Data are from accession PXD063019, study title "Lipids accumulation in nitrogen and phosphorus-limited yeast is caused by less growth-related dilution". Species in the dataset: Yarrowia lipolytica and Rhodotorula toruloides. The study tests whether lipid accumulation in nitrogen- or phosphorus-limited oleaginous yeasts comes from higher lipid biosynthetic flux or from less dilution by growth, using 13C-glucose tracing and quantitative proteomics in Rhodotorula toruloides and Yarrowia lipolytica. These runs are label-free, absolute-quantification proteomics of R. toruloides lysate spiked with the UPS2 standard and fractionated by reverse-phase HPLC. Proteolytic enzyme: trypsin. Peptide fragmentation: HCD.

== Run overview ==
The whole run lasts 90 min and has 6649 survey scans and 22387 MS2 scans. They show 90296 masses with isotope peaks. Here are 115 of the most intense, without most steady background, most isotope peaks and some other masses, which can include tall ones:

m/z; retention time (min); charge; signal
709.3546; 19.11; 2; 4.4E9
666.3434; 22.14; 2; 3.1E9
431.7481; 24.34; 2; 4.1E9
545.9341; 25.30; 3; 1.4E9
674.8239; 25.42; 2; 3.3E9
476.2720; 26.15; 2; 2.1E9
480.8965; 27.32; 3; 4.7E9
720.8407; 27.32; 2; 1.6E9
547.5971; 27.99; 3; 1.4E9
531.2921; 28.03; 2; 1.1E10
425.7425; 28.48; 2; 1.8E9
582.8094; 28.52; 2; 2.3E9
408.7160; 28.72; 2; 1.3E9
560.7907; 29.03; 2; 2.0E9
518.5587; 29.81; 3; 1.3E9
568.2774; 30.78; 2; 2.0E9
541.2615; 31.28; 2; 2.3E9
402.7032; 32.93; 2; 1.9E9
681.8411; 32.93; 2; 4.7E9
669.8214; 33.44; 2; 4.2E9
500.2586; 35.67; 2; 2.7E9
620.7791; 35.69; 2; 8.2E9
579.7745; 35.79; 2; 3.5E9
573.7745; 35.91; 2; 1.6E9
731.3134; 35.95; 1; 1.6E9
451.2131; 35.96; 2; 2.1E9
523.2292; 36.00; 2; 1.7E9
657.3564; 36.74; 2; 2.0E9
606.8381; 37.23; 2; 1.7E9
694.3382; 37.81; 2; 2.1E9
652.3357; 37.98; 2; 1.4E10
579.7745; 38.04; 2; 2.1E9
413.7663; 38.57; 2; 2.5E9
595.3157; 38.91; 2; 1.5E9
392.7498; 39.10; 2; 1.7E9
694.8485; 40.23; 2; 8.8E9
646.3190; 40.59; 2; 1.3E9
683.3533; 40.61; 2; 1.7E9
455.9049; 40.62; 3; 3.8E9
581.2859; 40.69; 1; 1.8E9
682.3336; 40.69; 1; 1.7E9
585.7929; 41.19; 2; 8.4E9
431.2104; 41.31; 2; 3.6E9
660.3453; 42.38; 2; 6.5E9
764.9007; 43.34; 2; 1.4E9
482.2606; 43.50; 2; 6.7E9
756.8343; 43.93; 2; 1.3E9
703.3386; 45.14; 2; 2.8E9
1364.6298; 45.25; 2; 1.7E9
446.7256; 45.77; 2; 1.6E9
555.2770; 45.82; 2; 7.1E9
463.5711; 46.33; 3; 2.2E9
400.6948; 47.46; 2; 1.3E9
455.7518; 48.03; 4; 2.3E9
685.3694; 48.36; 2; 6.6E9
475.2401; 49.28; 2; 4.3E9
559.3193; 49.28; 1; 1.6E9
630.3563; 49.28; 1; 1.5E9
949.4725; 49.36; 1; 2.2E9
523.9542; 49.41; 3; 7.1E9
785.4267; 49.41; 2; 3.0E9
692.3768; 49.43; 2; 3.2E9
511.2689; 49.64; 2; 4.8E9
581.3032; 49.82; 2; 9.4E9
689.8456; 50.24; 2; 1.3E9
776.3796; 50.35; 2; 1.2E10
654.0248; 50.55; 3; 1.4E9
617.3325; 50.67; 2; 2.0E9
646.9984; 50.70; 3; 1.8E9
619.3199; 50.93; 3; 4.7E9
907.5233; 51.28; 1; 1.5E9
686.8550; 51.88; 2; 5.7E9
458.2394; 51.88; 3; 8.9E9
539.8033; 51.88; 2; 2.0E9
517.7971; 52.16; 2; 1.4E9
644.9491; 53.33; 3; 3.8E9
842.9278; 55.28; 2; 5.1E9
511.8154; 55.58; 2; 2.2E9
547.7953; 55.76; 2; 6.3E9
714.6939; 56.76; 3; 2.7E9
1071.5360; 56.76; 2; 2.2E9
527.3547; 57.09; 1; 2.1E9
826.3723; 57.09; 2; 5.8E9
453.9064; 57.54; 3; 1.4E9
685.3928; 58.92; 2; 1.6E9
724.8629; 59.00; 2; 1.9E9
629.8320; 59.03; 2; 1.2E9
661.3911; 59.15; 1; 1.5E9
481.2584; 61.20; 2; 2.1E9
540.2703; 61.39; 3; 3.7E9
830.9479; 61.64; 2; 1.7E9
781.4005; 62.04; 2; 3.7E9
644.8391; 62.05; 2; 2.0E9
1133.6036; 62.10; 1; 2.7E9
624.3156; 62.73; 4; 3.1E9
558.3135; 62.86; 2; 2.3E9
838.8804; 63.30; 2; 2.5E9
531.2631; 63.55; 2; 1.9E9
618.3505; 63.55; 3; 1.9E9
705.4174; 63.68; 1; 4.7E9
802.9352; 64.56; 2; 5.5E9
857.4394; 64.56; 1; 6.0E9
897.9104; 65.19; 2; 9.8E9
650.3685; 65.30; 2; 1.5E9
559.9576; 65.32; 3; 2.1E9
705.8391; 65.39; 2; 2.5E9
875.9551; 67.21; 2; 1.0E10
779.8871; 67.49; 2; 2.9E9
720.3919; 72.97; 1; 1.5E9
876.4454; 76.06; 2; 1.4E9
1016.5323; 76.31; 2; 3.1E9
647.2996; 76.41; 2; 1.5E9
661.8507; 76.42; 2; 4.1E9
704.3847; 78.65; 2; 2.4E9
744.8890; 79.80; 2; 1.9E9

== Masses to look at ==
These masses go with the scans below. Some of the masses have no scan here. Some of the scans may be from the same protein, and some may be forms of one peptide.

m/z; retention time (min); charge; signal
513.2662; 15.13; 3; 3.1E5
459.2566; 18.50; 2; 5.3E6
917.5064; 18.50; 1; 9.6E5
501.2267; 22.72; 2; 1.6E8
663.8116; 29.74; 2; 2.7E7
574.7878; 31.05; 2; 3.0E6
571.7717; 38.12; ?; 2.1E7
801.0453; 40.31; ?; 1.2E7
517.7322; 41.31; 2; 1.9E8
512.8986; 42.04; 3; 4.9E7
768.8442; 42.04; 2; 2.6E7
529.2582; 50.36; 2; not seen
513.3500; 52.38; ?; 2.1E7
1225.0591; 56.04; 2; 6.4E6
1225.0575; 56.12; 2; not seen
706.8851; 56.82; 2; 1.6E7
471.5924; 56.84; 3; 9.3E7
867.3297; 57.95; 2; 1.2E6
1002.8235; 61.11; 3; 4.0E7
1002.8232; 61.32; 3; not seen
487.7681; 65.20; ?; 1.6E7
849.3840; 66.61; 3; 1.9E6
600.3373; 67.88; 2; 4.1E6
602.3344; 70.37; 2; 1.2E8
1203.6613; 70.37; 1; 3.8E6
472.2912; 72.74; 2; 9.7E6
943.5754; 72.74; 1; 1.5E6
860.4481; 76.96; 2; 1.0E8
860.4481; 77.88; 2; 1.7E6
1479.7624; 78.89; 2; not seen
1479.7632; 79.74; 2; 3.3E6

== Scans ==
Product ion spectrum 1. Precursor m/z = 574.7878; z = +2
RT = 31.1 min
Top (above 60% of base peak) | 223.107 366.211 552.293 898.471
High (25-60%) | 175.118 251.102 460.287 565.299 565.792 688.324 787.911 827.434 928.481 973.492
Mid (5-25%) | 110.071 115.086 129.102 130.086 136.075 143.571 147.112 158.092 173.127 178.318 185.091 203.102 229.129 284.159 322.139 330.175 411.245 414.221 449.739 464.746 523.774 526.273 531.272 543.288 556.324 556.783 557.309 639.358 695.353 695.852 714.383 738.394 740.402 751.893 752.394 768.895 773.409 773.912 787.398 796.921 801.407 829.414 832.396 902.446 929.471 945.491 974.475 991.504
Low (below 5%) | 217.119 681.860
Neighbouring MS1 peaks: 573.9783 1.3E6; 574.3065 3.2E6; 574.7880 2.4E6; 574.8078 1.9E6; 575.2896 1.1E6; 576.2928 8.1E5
Ion assignments:
- 175.118: y1 +R
- 411.245: y3 +HV
- 526.273: y4 +D
- 639.358: y5 +L
- 740.402: y6 +T
- 827.434: y7 +S
- 414.221: y7(2+)
- 898.471: y8 +A
- 449.739: y8(2+)
- 531.272: y9(2+) +Y
- 251.102: b2 +SY
- 322.139: b3 +A
- 158.092: y1-17
- 223.107: a2
- 110.071: imm(H)
- 136.075: imm(Y)
Peptide: SYASTLDHVR, firm
From: Uncharacterized protein (FGENESH: predicted gene_8.471, A0A0K3CJQ8)

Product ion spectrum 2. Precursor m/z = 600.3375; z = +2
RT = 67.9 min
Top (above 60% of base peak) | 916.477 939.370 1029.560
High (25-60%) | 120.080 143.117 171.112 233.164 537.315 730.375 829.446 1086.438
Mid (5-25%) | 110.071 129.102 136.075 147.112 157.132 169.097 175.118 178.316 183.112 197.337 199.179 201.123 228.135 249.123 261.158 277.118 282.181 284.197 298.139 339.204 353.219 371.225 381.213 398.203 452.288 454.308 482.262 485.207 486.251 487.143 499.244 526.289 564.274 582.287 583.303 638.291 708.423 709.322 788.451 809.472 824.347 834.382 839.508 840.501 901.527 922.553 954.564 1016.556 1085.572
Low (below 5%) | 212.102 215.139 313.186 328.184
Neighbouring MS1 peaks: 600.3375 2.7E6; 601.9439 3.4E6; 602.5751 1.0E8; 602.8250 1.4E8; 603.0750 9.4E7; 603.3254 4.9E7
Ion assignments:
- 147.112: y1 +K
- 381.213: y3 +YA
- 482.262: y4 +T
- 583.303: y5 +T
- 730.375: y6 +F
- 829.446: y7 +V
- 916.477: y8 +S
- 1029.560: y9 +L
- 171.112: b2 +AV
- 284.197: b3 +L
- 371.225: b4 +S
- 129.102: y1-18
- 201.123: y2-17
- 353.219: b4-18
- 452.288: b5-18
- 143.117: a2
- 249.123: int FT
- 120.080: imm(F)
- 136.075: imm(Y)
Peptide: AVLSVFTTYAK, firm
From: BY PROTMAP: gi|472583546|gb|EMS21179.1| DNA/RNA helicase, DEAD/DEAH box type [Rhodosporidium toruloides NP11] gi|647396907|emb|CDR39593.1| RHTO0S04e06854g1_1 [Rhodosporidium toruloides] (FGENESH: predicted gene_1.276, A0A0K3C7H4)

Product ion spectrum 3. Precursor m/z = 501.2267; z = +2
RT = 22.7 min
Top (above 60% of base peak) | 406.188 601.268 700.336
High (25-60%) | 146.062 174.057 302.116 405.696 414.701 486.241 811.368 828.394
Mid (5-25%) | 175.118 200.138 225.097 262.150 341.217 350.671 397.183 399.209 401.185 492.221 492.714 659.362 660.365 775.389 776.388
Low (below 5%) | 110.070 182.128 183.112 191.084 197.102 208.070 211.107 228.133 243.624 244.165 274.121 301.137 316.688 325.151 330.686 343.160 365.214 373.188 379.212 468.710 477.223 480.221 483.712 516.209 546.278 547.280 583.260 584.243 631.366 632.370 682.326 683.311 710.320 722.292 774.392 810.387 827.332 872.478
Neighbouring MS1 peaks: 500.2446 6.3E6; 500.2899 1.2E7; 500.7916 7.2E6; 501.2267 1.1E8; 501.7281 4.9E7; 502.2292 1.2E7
Ion assignments:
- 175.118: y1 +R
- 262.150: y2 +S
- 399.209: y3 +H
- 486.241: y4 +S
- 243.624: y4(2+)
- 601.268: y5 +D
- 301.137: y5(2+)
- 700.336: y6 +V
- 350.671: y6(2+)
- 828.394: y7 +Q
- 414.701: y7(2+)
- 174.057: b1 +(ac)-M
- 302.116: b2 +Q
- 401.185: b3 +V
- 516.209: b4 +D
- 827.332: b7 +SHS
- 583.260: y5-18
- 584.243: y5-17
- 682.326: y6-18
- 683.311: y6-17
- 810.387: y7-18
- 811.368: y7-17
- 405.696: y7-18(2+)
- 406.188: y7-17(2+)
- 722.292: b6-18
- 146.062: a1
- 274.121: a2
- 373.188: a3
- 492.221: p-18(2+)
- 492.714: p-17(2+)
- 197.102: int SH-28
- 200.138: int QV-28
- 225.097: int SH
- 228.133: int QV
- 343.160: int QVD
- 110.070: imm(H)
Peptide: (ac)-MQVDSHSR, firm
From: BY PROTMAP: gi|472582869|gb|EMS20540.1| 26S proteasome regulatory subunit N9 [Rhodosporidium toruloides NP11] gi|647402130|emb|CDR48438.1| RHTO0S17e03620g1_1 [Rhodosporidium toruloides] (FGENESH: predicted gene_13.1, A0A0K3CPD0)

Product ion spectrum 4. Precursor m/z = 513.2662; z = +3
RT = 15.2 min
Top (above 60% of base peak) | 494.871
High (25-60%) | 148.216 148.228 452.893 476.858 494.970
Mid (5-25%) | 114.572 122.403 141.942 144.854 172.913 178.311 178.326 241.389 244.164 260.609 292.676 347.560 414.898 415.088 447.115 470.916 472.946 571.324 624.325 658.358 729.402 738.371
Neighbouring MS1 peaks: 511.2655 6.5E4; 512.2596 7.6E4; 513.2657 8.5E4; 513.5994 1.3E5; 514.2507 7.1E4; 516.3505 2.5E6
Ion assignments:
- 244.164: y2 +PK
- 571.324: y7
- 658.358: y8 +S
- 729.402: y9 +A
- 624.325: b7
- 738.371: b9 +GG
Peptide: GPRNAGAGGAASAAGGAPK, good
From: BY PROTMAP: gi|647396479|emb|CDR38723.1| RHTO0S03e12574g1_1 [Rhodosporidium toruloides] (FGENESH: predicted gene_17.26, A0A0K3CRI7)

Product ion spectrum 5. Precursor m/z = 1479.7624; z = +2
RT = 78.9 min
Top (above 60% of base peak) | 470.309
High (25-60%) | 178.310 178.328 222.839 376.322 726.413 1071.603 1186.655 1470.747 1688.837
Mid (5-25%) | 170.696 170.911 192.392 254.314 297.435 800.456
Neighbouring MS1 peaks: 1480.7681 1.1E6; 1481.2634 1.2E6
Ion assignments:
- 470.309: y4
- 800.456: y8
- 1071.603: y11 +ATV
- 1186.655: y12 +D
- 1688.837: y17
- 726.413: b9
- 1470.747: p-18(2+)
Peptide: GVVIAGTGAGSLTDAGMTNVDATVSSGVPVVR, tentative
From: asparaginase (FGENESH: predicted gene_11.311, A0A0K3CJV7), if the peptide is right

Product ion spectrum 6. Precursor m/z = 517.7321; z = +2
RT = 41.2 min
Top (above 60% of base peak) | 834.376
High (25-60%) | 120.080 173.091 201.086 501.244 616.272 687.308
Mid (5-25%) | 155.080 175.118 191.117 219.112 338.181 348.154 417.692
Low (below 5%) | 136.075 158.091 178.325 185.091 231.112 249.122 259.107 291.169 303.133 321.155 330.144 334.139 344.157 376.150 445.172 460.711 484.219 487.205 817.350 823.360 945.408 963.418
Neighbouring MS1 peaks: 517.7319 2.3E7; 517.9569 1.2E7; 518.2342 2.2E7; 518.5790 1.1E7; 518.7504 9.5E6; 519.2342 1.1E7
Ion assignments:
- 175.118: y1 +R
- 338.181: y2 +Y
- 501.244: y3 +Y
- 616.272: y4 +D
- 687.308: y5 +A
- 344.157: y5(2+)
- 834.376: y6 +F
- 417.692: y6(2+)
- 963.418: y7 +E
- 201.086: b2 +AE
- 348.154: b3 +F
- 158.091: y1-17
- 321.155: y2-17
- 484.219: y3-17
- 817.350: y6-17
- 945.408: y7-18
- 330.144: b3-18
- 173.091: a2
- 191.117: int FA-28
- 219.112: int FA
- 334.139: int FAD
- 120.080: imm(F)
- 136.075: imm(Y)
Peptide: AEFADYYR, firm
From: BY PROTMAP: gi|472582869|gb|EMS20540.1| 26S proteasome regulatory subunit N9 [Rhodosporidium toruloides NP11] gi|647402130|emb|CDR48438.1| RHTO0S17e03620g1_1 [Rhodosporidium toruloides] (FGENESH: predicted gene_13.1, A0A0K3CPD0)

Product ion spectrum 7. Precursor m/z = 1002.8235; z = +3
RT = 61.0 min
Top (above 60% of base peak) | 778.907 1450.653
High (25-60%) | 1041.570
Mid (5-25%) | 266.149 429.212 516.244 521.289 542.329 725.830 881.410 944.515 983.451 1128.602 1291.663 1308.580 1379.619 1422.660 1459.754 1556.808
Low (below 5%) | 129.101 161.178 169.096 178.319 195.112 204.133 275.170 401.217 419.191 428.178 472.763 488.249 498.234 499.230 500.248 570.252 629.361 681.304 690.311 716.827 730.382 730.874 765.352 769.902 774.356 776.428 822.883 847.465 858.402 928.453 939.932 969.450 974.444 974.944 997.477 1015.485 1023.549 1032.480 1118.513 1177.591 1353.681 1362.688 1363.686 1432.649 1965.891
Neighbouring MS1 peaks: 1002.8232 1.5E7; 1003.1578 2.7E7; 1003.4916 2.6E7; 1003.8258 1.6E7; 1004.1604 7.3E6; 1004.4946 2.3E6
Ion assignments:
- 204.133: y2 +GK
- 275.170: y3 +A
- 542.329: y6 +PGL
- 629.361: y7 +S
- 776.428: y8 +F
- 847.465: y9 +A
- 944.515: y10 +P
- 472.763: y10(2+)
- 1041.570: y11 +P
- 521.289: y11(2+)
- 1128.602: y12 +S
- 1291.663: y13 +Y
- 1459.754: y15 +PA
- 730.382: y15(2+)
- 1556.808: y16 +P
- 778.907: y16(2+)
- 881.410: b9
- 1308.580: b14
- 1379.619: b15 +A
- 690.311: b15(2+)
- 1450.653: b16 +A
- 725.830: b16(2+)
- 774.356: b17(2+) +P
- 822.883: b18(2+) +P
- 858.402: b19(2+) +A
- 939.932: b20(2+) +Y
- 1965.891: b21 +S
- 983.451: b21(2+)
- 129.101: y1-18
- 769.902: y16-18(2+)
- 681.304: b15-18(2+)
- 1432.649: b16-18
- 716.827: b16-18(2+)
- 765.352: b17-18(2+)
- 974.444: b21-18(2+)
- 974.944: b21-17(2+)
- 1422.660: a16
- 169.096: int AP
- 195.112: int PP
- 266.149: int APP
- 419.191: int PAYS
- 428.178: int PGASD
- 429.212: int PPAY
- 500.248: int PPAFS
- 516.244: int PPAYS
Peptide: SGTSSSFARPGASDAAPPAYSPPAFSPGLAGK, firm
From: BY PROTMAP: gi|472585185|gb|EMS22751.1| BAR adaptor protein [Rhodosporidium toruloides NP11] gi|647400049|emb|CDR45154.1| RHTO0S10e05644g1_1 [Rhodosporidium toruloides] (FGENESH: predicted gene_6.170, A0A0K3CFP3)

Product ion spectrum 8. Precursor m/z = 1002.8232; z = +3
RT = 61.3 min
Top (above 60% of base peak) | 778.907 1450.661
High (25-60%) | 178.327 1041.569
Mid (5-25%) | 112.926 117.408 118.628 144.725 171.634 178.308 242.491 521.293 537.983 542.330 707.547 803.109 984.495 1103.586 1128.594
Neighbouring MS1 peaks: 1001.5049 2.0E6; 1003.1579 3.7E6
The same precursor as scan 7 and at about the same time. Recurring here: scan 7's b16, y6, y11, y11(2+), y12 and y16(2+).
Ion assignments:
- 542.330: y6
- 1041.569: y11
- 521.293: y11(2+)
- 1128.594: y12 +S
- 778.907: y16(2+)
- 1450.661: b16
Peptide: SGTSSSFARPGASDAAPPAYSPPAFSPGLAGK, tentative
From: BY PROTMAP: gi|472585185|gb|EMS22751.1| BAR adaptor protein [Rhodosporidium toruloides NP11] gi|647400049|emb|CDR45154.1| RHTO0S10e05644g1_1 [Rhodosporidium toruloides] (FGENESH: predicted gene_6.170, A0A0K3CFP3), if the peptide is right

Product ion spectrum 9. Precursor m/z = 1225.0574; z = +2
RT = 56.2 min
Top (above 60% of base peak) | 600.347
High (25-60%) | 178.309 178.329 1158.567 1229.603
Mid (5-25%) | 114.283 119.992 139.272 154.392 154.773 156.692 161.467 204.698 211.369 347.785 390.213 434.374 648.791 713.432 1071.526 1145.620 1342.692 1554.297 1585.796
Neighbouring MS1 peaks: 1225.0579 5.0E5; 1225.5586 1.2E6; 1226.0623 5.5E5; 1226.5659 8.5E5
Ion assignments:
- 390.213: y3 +SQR
- 600.347: y5 +PL
- 713.432: y6 +L
- 1071.526: y9 +DDQ
- 1158.567: y10 +S
- 1229.603: y11 +A
- 1342.692: y12 +L
- 1585.796: y14 +DQ
Peptide: EYAEQNEDQLASDDQLPLSQR, good
From: BY PROTMAP: gi|472583546|gb|EMS21179.1| DNA/RNA helicase, DEAD/DEAH box type [Rhodosporidium toruloides NP11] gi|647396907|emb|CDR39593.1| RHTO0S04e06854g1_1 [Rhodosporidium toruloides] (FGENESH: predicted gene_1.276, A0A0K3C7H4)

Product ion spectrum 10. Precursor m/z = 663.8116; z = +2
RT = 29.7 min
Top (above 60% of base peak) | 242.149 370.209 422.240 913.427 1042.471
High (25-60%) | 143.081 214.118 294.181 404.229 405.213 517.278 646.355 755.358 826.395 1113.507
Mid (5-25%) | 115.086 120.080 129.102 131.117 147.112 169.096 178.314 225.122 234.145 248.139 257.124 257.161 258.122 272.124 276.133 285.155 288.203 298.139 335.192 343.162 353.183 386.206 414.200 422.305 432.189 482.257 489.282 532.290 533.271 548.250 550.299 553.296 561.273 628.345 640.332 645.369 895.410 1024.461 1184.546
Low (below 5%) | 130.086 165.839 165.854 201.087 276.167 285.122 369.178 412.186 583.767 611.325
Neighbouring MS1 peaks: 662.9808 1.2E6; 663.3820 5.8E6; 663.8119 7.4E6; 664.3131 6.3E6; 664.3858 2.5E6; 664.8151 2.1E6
Ion assignments:
- 147.112: y1 +K
- 234.145: y2 +S
- 335.192: y3 +T
- 482.257: y4 +F
- 553.296: y5 +A
- 640.332: y6 +S
- 755.358: y7 +D
- 826.395: y8 +A
- 913.427: y9 +S
- 1042.471: y10 +E
- 1113.507: y11 +A
- 1184.546: y12 +A
- 143.081: b2 +AA
- 214.118: b3 +A
- 285.155: b4 +A
- 414.200: b5 +E
- 129.102: y1-18
- 130.086: y1-17
- 369.178: y7-18(2+)
- 895.410: y9-18
- 1024.461: y10-18
- 548.250: y11-18(2+)
- 583.767: y12-18(2+)
- 115.086: a2
- 257.161: a4
- 386.206: a5
- 201.087: int AE
- 272.124: int AAE
- 343.162: int AAAE
- 120.080: imm(F)
Peptide: AAAAESADSAFTSK, firm
From: BY PROTMAP: gi|472583546|gb|EMS21179.1| DNA/RNA helicase, DEAD/DEAH box type [Rhodosporidium toruloides NP11] gi|647396907|emb|CDR39593.1| RHTO0S04e06854g1_1 [Rhodosporidium toruloides] (FGENESH: predicted gene_1.276, A0A0K3C7H4)

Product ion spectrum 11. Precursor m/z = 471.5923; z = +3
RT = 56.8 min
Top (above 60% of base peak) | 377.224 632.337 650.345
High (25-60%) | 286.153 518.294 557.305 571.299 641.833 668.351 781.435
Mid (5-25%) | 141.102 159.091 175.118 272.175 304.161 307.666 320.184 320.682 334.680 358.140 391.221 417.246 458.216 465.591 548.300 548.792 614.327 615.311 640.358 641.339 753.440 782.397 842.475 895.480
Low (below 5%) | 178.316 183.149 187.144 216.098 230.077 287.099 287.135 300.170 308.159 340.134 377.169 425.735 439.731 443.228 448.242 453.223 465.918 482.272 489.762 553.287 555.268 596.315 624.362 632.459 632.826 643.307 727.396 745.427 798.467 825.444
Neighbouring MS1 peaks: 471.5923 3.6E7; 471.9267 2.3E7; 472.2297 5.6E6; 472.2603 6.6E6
Ion assignments:
- 175.118: y1 +R
- 304.161: y2 +E
- 417.246: y3 +I
- 518.294: y4 +T
- 632.337: y5 +N
- 745.427: y6 +L
- 842.475: y7 +P
- 557.305: y9(2+) +RD
- 650.345: y10(2+) +W
- 300.170: b2 +LW
- 571.299: b4 +RD
- 286.153: b4(2+)
- 668.351: b5 +P
- 334.680: b5(2+)
- 781.435: b6 +L
- 391.221: b6(2+)
- 895.480: b7 +N
- 448.242: b7(2+)
- 287.135: y2-17
- 614.327: y5-18
- 615.311: y5-17
- 307.666: y5-18(2+)
- 308.159: y5-17(2+)
- 825.444: y7-17
- 548.300: y9-18(2+)
- 548.792: y9-17(2+)
- 641.339: y10-18(2+)
- 641.833: y10-17(2+)
- 553.287: b4-18
- 439.731: b7-17(2+)
- 489.762: b8-18(2+)
- 272.175: a2
- 640.358: a5
- 753.440: a6
- 465.591: p-18(3+)
- 465.918: p-17(3+)
- 216.098: int NT
- 458.216: int WRD
- 482.272: int RDPL
- 555.268: int WRDP
- 159.091: imm(W)
Peptide: LWRDPLNTIER, firm
From: Squalene synthase (FGENESH: predicted gene_9.285, A0A0K3CJE1)

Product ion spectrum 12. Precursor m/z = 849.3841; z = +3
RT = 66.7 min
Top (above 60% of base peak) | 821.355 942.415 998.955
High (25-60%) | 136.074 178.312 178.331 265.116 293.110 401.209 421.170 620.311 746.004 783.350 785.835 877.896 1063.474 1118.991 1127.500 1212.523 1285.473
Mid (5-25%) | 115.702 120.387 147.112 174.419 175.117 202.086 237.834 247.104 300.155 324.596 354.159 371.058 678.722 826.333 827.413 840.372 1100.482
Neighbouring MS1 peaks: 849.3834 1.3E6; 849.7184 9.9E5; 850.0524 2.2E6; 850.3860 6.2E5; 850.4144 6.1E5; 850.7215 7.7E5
Ion assignments:
- 147.112: y1 +K
- 783.350: y6
- 1212.523: y9 +YEH
- 785.835: y12(2+) +TQE
- 821.355: y13(2+) +A
- 877.896: y14(2+) +I
- 942.415: y15(2+) +E
- 998.955: y16(2+) +L
- 1063.474: y17(2+) +E
- 1127.500: y18(2+) +Q
- 293.110: b2 +YE
- 421.170: b3 +Q
- 1118.991: y18-17(2+)
- 265.116: a2
- 136.074: imm(Y)
Peptide: YEQELEIATQEYEHYNN(deam)MLK, tentative; alternatively YEQELEIATQEYEHYN(deam)NMLK, tentative
The peaks do not settle the modification site.
From: BY PROTMAP: gi|472585185|gb|EMS22751.1| BAR adaptor protein [Rhodosporidium toruloides NP11] gi|647400049|emb|CDR45154.1| RHTO0S10e05644g1_1 [Rhodosporidium toruloides] (FGENESH: predicted gene_6.170, A0A0K3CFP3)

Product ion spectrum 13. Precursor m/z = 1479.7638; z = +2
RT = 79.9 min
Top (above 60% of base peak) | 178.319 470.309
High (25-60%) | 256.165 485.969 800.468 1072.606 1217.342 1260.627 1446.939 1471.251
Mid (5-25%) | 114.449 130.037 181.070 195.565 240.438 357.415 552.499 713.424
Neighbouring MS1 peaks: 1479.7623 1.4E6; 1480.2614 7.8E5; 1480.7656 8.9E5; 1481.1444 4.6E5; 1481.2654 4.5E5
Ion assignments:
- 470.309: y4
- 713.424: y7 +SGV
- 800.468: y8 +S
- 256.165: b3 +GVV
- 1471.251: p-17(2+)
Peptide: GVVIAGTGAGSLTDAGMTNVDATVSSGVPVVR, tentative
From: asparaginase (FGENESH: predicted gene_11.311, A0A0K3CJV7), if the peptide is right

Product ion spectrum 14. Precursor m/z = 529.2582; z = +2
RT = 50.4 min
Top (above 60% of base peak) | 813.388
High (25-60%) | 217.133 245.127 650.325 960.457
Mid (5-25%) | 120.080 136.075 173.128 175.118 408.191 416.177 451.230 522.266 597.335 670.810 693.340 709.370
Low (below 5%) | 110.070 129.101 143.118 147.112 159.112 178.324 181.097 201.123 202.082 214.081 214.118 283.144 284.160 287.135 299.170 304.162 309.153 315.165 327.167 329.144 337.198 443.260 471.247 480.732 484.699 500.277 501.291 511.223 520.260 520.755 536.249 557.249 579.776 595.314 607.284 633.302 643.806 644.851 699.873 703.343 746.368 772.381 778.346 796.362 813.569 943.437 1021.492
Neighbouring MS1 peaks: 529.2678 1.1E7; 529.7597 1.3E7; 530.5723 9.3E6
Ion assignments:
- 175.118: y1 +R
- 304.162: y2 +E
- 451.230: y3 +F
- 522.266: y4 +A
- 650.325: y5 +Q
- 813.388: y6 +Y
- 960.457: y7 +F
- 480.732: y7(2+)
- 245.127: b2 +PF
- 408.191: b3 +Y
- 536.249: b4 +Q
- 607.284: b5 +A
- 287.135: y2-17
- 633.302: y5-17
- 796.362: y6-17
- 943.437: y7-17
- 217.133: a2
- 120.080: imm(F)
- 136.075: imm(Y)
Peptide: PFYQAFER, firm
From: BY PROTMAP: gi|472582869|gb|EMS20540.1| 26S proteasome regulatory subunit N9 [Rhodosporidium toruloides NP11] gi|647402130|emb|CDR48438.1| RHTO0S17e03620g1_1 [Rhodosporidium toruloides] (FGENESH: predicted gene_13.1, A0A0K3CPD0)

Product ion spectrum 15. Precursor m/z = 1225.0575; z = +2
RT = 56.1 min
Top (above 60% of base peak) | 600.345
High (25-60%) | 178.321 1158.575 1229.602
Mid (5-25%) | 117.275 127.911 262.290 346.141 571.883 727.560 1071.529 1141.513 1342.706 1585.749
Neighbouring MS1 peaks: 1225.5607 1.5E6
Same precursor as scan 9 and at about the same time. The peaks in common include that scan's y5, y9, y10, y11 and y12.
Ion assignments:
- 600.345: y5
- 1071.529: y9
- 1158.575: y10 +S
- 1229.602: y11 +A
- 1342.706: y12 +L
- 346.141: b3-18
Peptide: EYAEQNEDQLASDDQLPLSQR, good
From: BY PROTMAP: gi|472583546|gb|EMS21179.1| DNA/RNA helicase, DEAD/DEAH box type [Rhodosporidium toruloides NP11] gi|647396907|emb|CDR39593.1| RHTO0S04e06854g1_1 [Rhodosporidium toruloides] (FGENESH: predicted gene_1.276, A0A0K3C7H4)

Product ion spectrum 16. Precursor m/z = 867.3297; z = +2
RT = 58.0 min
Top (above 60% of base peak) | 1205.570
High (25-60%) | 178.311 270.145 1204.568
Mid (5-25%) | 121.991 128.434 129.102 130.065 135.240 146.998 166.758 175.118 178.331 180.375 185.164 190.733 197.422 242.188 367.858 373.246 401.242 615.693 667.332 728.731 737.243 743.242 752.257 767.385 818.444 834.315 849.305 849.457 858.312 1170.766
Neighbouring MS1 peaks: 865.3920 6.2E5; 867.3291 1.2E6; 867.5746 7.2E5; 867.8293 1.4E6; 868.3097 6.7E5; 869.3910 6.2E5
Ion assignments: nothing assigned
Peptide: unknown

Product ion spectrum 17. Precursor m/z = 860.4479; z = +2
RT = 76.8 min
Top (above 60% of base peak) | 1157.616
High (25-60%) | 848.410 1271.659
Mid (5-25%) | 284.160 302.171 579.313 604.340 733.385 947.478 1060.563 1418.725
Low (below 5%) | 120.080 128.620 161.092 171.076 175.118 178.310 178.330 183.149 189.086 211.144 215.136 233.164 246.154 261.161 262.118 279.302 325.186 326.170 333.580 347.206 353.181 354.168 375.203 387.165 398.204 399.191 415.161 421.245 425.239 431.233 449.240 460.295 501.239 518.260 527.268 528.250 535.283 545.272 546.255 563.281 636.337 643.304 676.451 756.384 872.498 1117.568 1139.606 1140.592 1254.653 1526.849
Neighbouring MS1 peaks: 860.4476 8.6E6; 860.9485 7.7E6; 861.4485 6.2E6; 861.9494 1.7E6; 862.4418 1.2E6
Ion assignments:
- 175.118: y1 +R
- 246.154: y2 +A
- 347.206: y3 +T
- 604.340: y6 +GSL
- 733.385: y7 +E
- 848.410: y8 +D
- 947.478: y9 +V
- 1060.563: y10 +L
- 1157.616: y11 +P
- 579.313: y11(2+)
- 1271.659: y12 +N
- 636.337: y12(2+)
- 1418.725: y13 +F
- 189.086: b2 +ST
- 302.171: b3 +L
- 449.240: b4 +F
- 563.281: b5 +N
- 872.498: b8 +PLV
- 1139.606: y11-18
- 1140.592: y11-17
- 171.076: b2-18
- 284.160: b3-18
- 431.233: b4-18
- 545.272: b5-18
- 546.255: b5-17
- 643.304: b6-17
- 756.384: b7-17
- 161.092: a2
- 421.245: a4
- 535.283: a5
- 183.149: int PL-28
- 211.144: int PL
- 233.164: int LF-28
- 261.161: int LF
- 262.118: int FN
- 325.186: int NPL
- 375.203: int LFN
- 425.239: int PLVD
- 120.080: imm(F)
Peptide: STLFNPLVDEGSLTAR, firm
From: BY PROTMAP: gi|472585185|gb|EMS22751.1| BAR adaptor protein [Rhodosporidium toruloides NP11] gi|647400049|emb|CDR45154.1| RHTO0S10e05644g1_1 [Rhodosporidium toruloides] (FGENESH: predicted gene_6.170, A0A0K3CFP3)

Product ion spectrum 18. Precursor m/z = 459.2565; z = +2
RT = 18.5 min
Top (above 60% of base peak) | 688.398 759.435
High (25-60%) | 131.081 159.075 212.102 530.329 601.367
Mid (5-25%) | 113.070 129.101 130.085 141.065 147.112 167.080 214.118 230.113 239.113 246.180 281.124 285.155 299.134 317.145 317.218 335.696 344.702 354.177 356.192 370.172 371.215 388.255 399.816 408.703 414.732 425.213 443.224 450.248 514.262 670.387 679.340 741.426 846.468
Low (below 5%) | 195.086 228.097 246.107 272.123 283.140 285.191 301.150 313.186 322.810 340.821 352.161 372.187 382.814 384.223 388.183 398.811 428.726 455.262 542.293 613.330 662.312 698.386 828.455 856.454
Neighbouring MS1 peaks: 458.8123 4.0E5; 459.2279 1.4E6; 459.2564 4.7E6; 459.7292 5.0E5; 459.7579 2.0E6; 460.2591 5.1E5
Ion assignments:
- 147.112: y1 +K
- 246.180: y2 +V
- 317.218: y3 +A
- 388.255: y4 +A
- 530.329: y6 +AA
- 601.367: y7 +A
- 688.398: y8 +S
- 344.702: y8(2+)
- 759.435: y9 +A
- 846.468: y10 +S
- 159.075: b2 +AS
- 230.113: b3 +A
- 317.145: b4 +S
- 388.183: b5 +A
- 129.101: y1-18
- 130.085: y1-17
- 670.387: y8-18
- 335.696: y8-18(2+)
- 741.426: y9-18
- 371.215: y9-18(2+)
- 828.455: y10-18
- 414.732: y10-18(2+)
- 141.065: b2-18
- 212.102: b3-18
- 299.134: b4-18
- 370.172: b5-18
- 131.081: a2
- 450.248: p-18(2+)
- 214.118: int AAA
- 228.097: int SAS-18
- 246.107: int SAS
- 285.155: int AAAA
- 301.150: int ASAA
- 313.186: int AAAV
Peptide: ASASAAAAAVK, firm
From: Squalene synthase (FGENESH: predicted gene_9.285, A0A0K3CJE1)

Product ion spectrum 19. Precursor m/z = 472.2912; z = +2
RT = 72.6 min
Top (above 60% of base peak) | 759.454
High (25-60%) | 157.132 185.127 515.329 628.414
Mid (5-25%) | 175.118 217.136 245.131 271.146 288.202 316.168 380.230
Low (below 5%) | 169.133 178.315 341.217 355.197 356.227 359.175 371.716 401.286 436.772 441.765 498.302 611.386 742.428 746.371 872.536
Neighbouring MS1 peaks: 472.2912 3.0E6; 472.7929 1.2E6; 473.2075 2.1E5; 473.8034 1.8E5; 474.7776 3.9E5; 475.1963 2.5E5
Ion assignments:
- 175.118: y1 +R
- 288.202: y2 +I
- 401.286: y3 +L
- 515.329: y4 +N
- 628.414: y5 +L
- 759.454: y6 +M
- 380.230: y6(2+)
- 872.536: y7 +L
- 436.772: y7(2+)
- 185.127: b2 +AL
- 316.168: b3 +M
- 498.302: y4-17
- 611.386: y5-17
- 742.428: y6-17
- 371.716: y6-17(2+)
- 157.132: a2
- 217.136: int LM-28
- 245.131: int LM
- 341.217: int LNL
- 359.175: int MLN
Peptide: ALMLNLIR, firm
From: BY PROTMAP: gi|472582869|gb|EMS20540.1| 26S proteasome regulatory subunit N9 [Rhodosporidium toruloides NP11] gi|647402130|emb|CDR48438.1| RHTO0S17e03620g1_1 [Rhodosporidium toruloides] (FGENESH: predicted gene_13.1, A0A0K3CPD0)

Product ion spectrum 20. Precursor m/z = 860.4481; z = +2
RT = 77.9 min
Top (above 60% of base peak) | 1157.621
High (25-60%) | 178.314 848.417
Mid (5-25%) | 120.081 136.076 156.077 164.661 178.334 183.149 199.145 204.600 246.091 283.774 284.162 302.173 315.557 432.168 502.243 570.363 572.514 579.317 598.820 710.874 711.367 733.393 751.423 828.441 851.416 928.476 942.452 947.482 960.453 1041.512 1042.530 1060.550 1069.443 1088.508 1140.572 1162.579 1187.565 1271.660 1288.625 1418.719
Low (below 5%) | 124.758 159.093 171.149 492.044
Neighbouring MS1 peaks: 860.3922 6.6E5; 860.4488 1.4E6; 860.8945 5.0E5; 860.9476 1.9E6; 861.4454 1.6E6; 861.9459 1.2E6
Same precursor as scan 17. The peaks in common include that scan's y7, y8, y9, y10, y11, y11(2+), y12 and y13.
Ion assignments:
- 733.393: y7
- 848.417: y8 +D
- 947.482: y9 +V
- 1060.550: y10 +L
- 1157.621: y11 +P
- 579.317: y11(2+)
- 1271.660: y12 +N
- 1418.719: y13 +F
- 302.173: b3 +STL
- 1140.572: y11-17
- 284.162: b3-18
- 120.081: imm(F)
Peptide: STLFNPLVDEGSLTAR, good
From: BY PROTMAP: gi|472585185|gb|EMS22751.1| BAR adaptor protein [Rhodosporidium toruloides NP11] gi|647400049|emb|CDR45154.1| RHTO0S10e05644g1_1 [Rhodosporidium toruloides] (FGENESH: predicted gene_6.170, A0A0K3CFP3)

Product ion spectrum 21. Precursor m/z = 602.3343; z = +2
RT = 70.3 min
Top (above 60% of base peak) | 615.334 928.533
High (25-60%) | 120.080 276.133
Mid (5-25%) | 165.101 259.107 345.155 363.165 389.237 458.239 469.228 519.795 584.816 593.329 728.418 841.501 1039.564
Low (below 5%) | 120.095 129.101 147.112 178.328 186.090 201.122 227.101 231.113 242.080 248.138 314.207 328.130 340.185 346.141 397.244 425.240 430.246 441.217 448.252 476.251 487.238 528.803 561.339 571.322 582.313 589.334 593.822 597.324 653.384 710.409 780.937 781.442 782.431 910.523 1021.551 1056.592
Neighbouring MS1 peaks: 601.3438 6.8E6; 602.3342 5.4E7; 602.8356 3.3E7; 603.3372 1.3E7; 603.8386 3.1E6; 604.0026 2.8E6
Ion assignments:
- 147.112: y1 +K
- 389.237: y3 +LE
- 615.334: y5 +PE
- 728.418: y6 +I
- 841.501: y7 +L
- 928.533: y8 +S
- 1056.592: y9 +Q
- 528.803: y9(2+)
- 276.133: b2 +FQ
- 363.165: b3 +S
- 476.251: b4 +L
- 589.334: b5 +I
- 129.101: y1-18
- 597.324: y5-18
- 710.409: y6-18
- 910.523: y8-18
- 519.795: y9-18(2+)
- 259.107: b2-17
- 345.155: b3-18
- 346.141: b3-17
- 458.239: b4-18
- 571.322: b5-18
- 248.138: a2
- 448.252: a4
- 561.339: a5
- 593.329: p-18(2+)
- 593.822: p-17(2+)
- 201.122: int SL
- 227.101: int PE
- 314.207: int SLI
- 340.185: int IPE
- 469.228: int PELE
- 120.080: imm(F)
Peptide: FQSLIPELEK, firm
From: BY PROTMAP: gi|472582869|gb|EMS20540.1| 26S proteasome regulatory subunit N9 [Rhodosporidium toruloides NP11] gi|647402130|emb|CDR48438.1| RHTO0S17e03620g1_1 [Rhodosporidium toruloides] (FGENESH: predicted gene_13.1, A0A0K3CPD0)

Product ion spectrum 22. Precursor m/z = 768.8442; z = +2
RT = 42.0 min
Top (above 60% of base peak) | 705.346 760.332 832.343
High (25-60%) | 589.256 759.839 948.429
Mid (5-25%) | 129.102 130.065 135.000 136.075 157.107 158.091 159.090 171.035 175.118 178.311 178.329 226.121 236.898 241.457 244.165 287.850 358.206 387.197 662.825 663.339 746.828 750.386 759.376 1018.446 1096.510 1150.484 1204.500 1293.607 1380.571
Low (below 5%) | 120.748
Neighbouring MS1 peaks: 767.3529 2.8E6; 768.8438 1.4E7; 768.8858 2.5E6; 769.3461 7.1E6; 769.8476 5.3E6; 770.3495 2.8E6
Ion assignments:
- 175.118: y1 +R
- 705.346: y5
- 948.429: y7 +QD
- 1150.484: y9 +SD
- 1380.571: y11 +TE
- 387.197: b3 +RTE
- 589.256: b5 +SD
- 832.343: b7 +QD
- 1204.500: b9 +WW
- 157.107: y1-18
- 158.091: y1-17
- 759.839: p-18(2+)
- 760.332: p-17(2+)
- 159.090: imm(W)
Peptide: RTESDQDWWTGR, firm
From: BY PROTMAP: gi|472585185|gb|EMS22751.1| BAR adaptor protein [Rhodosporidium toruloides NP11] gi|647400049|emb|CDR45154.1| RHTO0S10e05644g1_1 [Rhodosporidium toruloides] (FGENESH: predicted gene_6.170, A0A0K3CFP3)

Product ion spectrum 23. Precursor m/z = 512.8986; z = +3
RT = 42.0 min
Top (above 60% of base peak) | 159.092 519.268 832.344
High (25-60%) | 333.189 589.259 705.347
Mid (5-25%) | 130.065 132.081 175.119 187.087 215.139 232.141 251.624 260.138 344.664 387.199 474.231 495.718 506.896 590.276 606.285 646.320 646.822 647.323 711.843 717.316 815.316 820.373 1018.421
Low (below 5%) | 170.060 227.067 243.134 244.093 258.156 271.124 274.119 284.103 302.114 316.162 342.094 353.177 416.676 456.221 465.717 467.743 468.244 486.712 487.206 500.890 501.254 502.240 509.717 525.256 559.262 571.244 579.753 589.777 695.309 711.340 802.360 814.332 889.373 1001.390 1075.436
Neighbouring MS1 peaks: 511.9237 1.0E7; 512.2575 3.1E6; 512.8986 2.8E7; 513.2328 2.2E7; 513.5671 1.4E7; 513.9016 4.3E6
Same neutral mass as scan 22, at another charge and at about the same time. The peaks in common include scan 22's b3, b5, b7, y1 and y5.
Ion assignments:
- 175.119: y1 +R
- 232.141: y2 +G
- 333.189: y3 +T
- 519.268: y4 +W
- 260.138: y4(2+)
- 705.347: y5 +W
- 353.177: y5(2+)
- 820.373: y6 +D
- 258.156: b2 +RT
- 387.199: b3 +E
- 474.231: b4 +S
- 589.259: b5 +D
- 717.316: b6 +Q
- 832.344: b7 +D
- 416.676: b7(2+)
- 1018.421: b8 +W
- 509.717: b8(2+)
- 316.162: y3-17
- 501.254: y4-18
- 502.240: y4-17
- 251.624: y4-17(2+)
- 344.664: y5-17(2+)
- 802.360: y6-18
- 465.717: y7-18(2+)
- 456.221: b4-18
- 571.244: b5-18
- 814.332: b7-18
- 815.316: b7-17
- 1001.390: b8-17
- 506.896: p-18(3+)
- 244.093: int DQ
- 274.119: int DW-28
- 302.114: int DW
- 159.092: imm(W)
Peptide: RTESDQDWWTGR, firm
From: BY PROTMAP: gi|472585185|gb|EMS22751.1| BAR adaptor protein [Rhodosporidium toruloides NP11] gi|647400049|emb|CDR45154.1| RHTO0S10e05644g1_1 [Rhodosporidium toruloides] (FGENESH: predicted gene_6.170, A0A0K3CFP3)

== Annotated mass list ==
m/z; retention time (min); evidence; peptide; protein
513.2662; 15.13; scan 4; GPRNAGAGGAASAAGGAPK; BY PROTMAP: gi|647396479|emb|CDR38723.1| RHTO0S03e12574g1_1 [Rhodosporidium toruloides] (A0A0K3CRI7)
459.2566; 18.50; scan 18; ASASAAAAAVK; Squalene synthase (A0A0K3CJE1)
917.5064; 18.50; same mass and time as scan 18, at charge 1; ASASAAAAAVK; Squalene synthase (A0A0K3CJE1)
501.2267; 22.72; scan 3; (ac)-MQVDSHSR; BY PROTMAP: gi|472582869|gb|EMS20540.1| 26S proteasome regulatory subunit N9 [Rhodosporidium toruloides NP11] gi|647402130|emb|CDR48438.1| RHTO0S17e03620g1_1 [Rhodosporidium toruloides] (A0A0K3CPD0)
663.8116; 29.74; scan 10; AAAAESADSAFTSK; BY PROTMAP: gi|472583546|gb|EMS21179.1| DNA/RNA helicase, DEAD/DEAH box type [Rhodosporidium toruloides NP11] gi|647396907|emb|CDR39593.1| RHTO0S04e06854g1_1 [Rhodosporidium toruloides] (A0A0K3C7H4)
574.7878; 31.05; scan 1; SYASTLDHVR; Uncharacterized protein (A0A0K3CJQ8)
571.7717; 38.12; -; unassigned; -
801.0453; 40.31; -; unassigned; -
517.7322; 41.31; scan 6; AEFADYYR; BY PROTMAP: gi|472582869|gb|EMS20540.1| 26S proteasome regulatory subunit N9 [Rhodosporidium toruloides NP11] gi|647402130|emb|CDR48438.1| RHTO0S17e03620g1_1 [Rhodosporidium toruloides] (A0A0K3CPD0)
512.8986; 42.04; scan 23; RTESDQDWWTGR; BY PROTMAP: gi|472585185|gb|EMS22751.1| BAR adaptor protein [Rhodosporidium toruloides NP11] gi|647400049|emb|CDR45154.1| RHTO0S10e05644g1_1 [Rhodosporidium toruloides] (A0A0K3CFP3)
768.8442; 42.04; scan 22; RTESDQDWWTGR; BY PROTMAP: gi|472585185|gb|EMS22751.1| BAR adaptor protein [Rhodosporidium toruloides NP11] gi|647400049|emb|CDR45154.1| RHTO0S10e05644g1_1 [Rhodosporidium toruloides] (A0A0K3CFP3)
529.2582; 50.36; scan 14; PFYQAFER; BY PROTMAP: gi|472582869|gb|EMS20540.1| 26S proteasome regulatory subunit N9 [Rhodosporidium toruloides NP11] gi|647402130|emb|CDR48438.1| RHTO0S17e03620g1_1 [Rhodosporidium toruloides] (A0A0K3CPD0)
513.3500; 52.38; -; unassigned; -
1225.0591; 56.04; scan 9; EYAEQNEDQLASDDQLPLSQR; BY PROTMAP: gi|472583546|gb|EMS21179.1| DNA/RNA helicase, DEAD/DEAH box type [Rhodosporidium toruloides NP11] gi|647396907|emb|CDR39593.1| RHTO0S04e06854g1_1 [Rhodosporidium toruloides] (A0A0K3C7H4)
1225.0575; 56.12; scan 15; EYAEQNEDQLASDDQLPLSQR; BY PROTMAP: gi|472583546|gb|EMS21179.1| DNA/RNA helicase, DEAD/DEAH box type [Rhodosporidium toruloides NP11] gi|647396907|emb|CDR39593.1| RHTO0S04e06854g1_1 [Rhodosporidium toruloides] (A0A0K3C7H4)
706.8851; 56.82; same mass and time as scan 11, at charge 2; LWRDPLNTIER; Squalene synthase (A0A0K3CJE1)
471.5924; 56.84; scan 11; LWRDPLNTIER; Squalene synthase (A0A0K3CJE1)
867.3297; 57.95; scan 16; unassigned; -
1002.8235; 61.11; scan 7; SGTSSSFARPGASDAAPPAYSPPAFSPGLAGK; BY PROTMAP: gi|472585185|gb|EMS22751.1| BAR adaptor protein [Rhodosporidium toruloides NP11] gi|647400049|emb|CDR45154.1| RHTO0S10e05644g1_1 [Rhodosporidium toruloides] (A0A0K3CFP3)
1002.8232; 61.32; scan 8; SGTSSSFARPGASDAAPPAYSPPAFSPGLAGK (uncertain); BY PROTMAP: gi|472585185|gb|EMS22751.1| BAR adaptor protein [Rhodosporidium toruloides NP11] gi|647400049|emb|CDR45154.1| RHTO0S10e05644g1_1 [Rhodosporidium toruloides] (A0A0K3CFP3), if the peptide is right
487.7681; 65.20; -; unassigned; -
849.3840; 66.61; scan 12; YEQELEIATQEYEHYNN(deam)MLK (site uncertain); BY PROTMAP: gi|472585185|gb|EMS22751.1| BAR adaptor protein [Rhodosporidium toruloides NP11] gi|647400049|emb|CDR45154.1| RHTO0S10e05644g1_1 [Rhodosporidium toruloides] (A0A0K3CFP3)
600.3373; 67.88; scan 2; AVLSVFTTYAK; BY PROTMAP: gi|472583546|gb|EMS21179.1| DNA/RNA helicase, DEAD/DEAH box type [Rhodosporidium toruloides NP11] gi|647396907|emb|CDR39593.1| RHTO0S04e06854g1_1 [Rhodosporidium toruloides] (A0A0K3C7H4)
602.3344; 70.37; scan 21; FQSLIPELEK; BY PROTMAP: gi|472582869|gb|EMS20540.1| 26S proteasome regulatory subunit N9 [Rhodosporidium toruloides NP11] gi|647402130|emb|CDR48438.1| RHTO0S17e03620g1_1 [Rhodosporidium toruloides] (A0A0K3CPD0)
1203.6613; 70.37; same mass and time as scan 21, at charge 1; FQSLIPELEK; BY PROTMAP: gi|472582869|gb|EMS20540.1| 26S proteasome regulatory subunit N9 [Rhodosporidium toruloides NP11] gi|647402130|emb|CDR48438.1| RHTO0S17e03620g1_1 [Rhodosporidium toruloides] (A0A0K3CPD0)
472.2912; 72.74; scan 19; ALMLNLIR; BY PROTMAP: gi|472582869|gb|EMS20540.1| 26S proteasome regulatory subunit N9 [Rhodosporidium toruloides NP11] gi|647402130|emb|CDR48438.1| RHTO0S17e03620g1_1 [Rhodosporidium toruloides] (A0A0K3CPD0)
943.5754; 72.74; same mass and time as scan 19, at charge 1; ALMLNLIR; BY PROTMAP: gi|472582869|gb|EMS20540.1| 26S proteasome regulatory subunit N9 [Rhodosporidium toruloides NP11] gi|647402130|emb|CDR48438.1| RHTO0S17e03620g1_1 [Rhodosporidium toruloides] (A0A0K3CPD0)
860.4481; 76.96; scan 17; STLFNPLVDEGSLTAR; BY PROTMAP: gi|472585185|gb|EMS22751.1| BAR adaptor protein [Rhodosporidium toruloides NP11] gi|647400049|emb|CDR45154.1| RHTO0S10e05644g1_1 [Rhodosporidium toruloides] (A0A0K3CFP3)
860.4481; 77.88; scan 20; STLFNPLVDEGSLTAR; BY PROTMAP: gi|472585185|gb|EMS22751.1| BAR adaptor protein [Rhodosporidium toruloides NP11] gi|647400049|emb|CDR45154.1| RHTO0S10e05644g1_1 [Rhodosporidium toruloides] (A0A0K3CFP3)
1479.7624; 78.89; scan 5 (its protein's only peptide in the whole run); GVVIAGTGAGSLTDAGMTNVDATVSSGVPVVR (uncertain); asparaginase (A0A0K3CJV7), if the peptide is right (rests on one peptide)
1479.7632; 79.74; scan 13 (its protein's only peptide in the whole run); GVVIAGTGAGSLTDAGMTNVDATVSSGVPVVR (uncertain); asparaginase (A0A0K3CJV7), if the peptide is right (rests on one peptide)

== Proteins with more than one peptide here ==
- Scans 2, 9, 10 and 15: 3 peptides of BY PROTMAP: gi|472583546|gb|EMS21179.1| DNA/RNA helicase, DEAD/DEAH box type [Rhodosporidium toruloides NP11] gi|647396907|emb|CDR39593.1| RHTO0S04e06854g1_1 [Rhodosporidium toruloides] (FGENESH: predicted gene_1.276, A0A0K3C7H4). These scans cover residues 1607-1638 and 1640-1653 of its 1831 residues.
- Scans 3, 6, 14, 19 and 21: 5 peptides of BY PROTMAP: gi|472582869|gb|EMS20540.1| 26S proteasome regulatory subunit N9 [Rhodosporidium toruloides NP11] gi|647402130|emb|CDR48438.1| RHTO0S17e03620g1_1 [Rhodosporidium toruloides] (FGENESH: predicted gene_13.1, A0A0K3CPD0). These scans cover residues 1-8, 30-37, 178-185, 260-269 and 327-334 of its 389 residues.
- Scans 7, 12, 17, 20, 22 and 23: 4 peptides of BY PROTMAP: gi|472585185|gb|EMS22751.1| BAR adaptor protein [Rhodosporidium toruloides NP11] gi|647400049|emb|CDR45154.1| RHTO0S10e05644g1_1 [Rhodosporidium toruloides] (FGENESH: predicted gene_6.170, A0A0K3CFP3). These scans cover residues 73-88, 179-198, 312-343 and 390-401 of its 416 residues. Scan 8 may belong here too.
- Scans 11 and 18: 2 peptides of Squalene synthase (FGENESH: predicted gene_9.285, A0A0K3CJE1). These scans cover residues 29-39 and 493-503 of its 506 residues.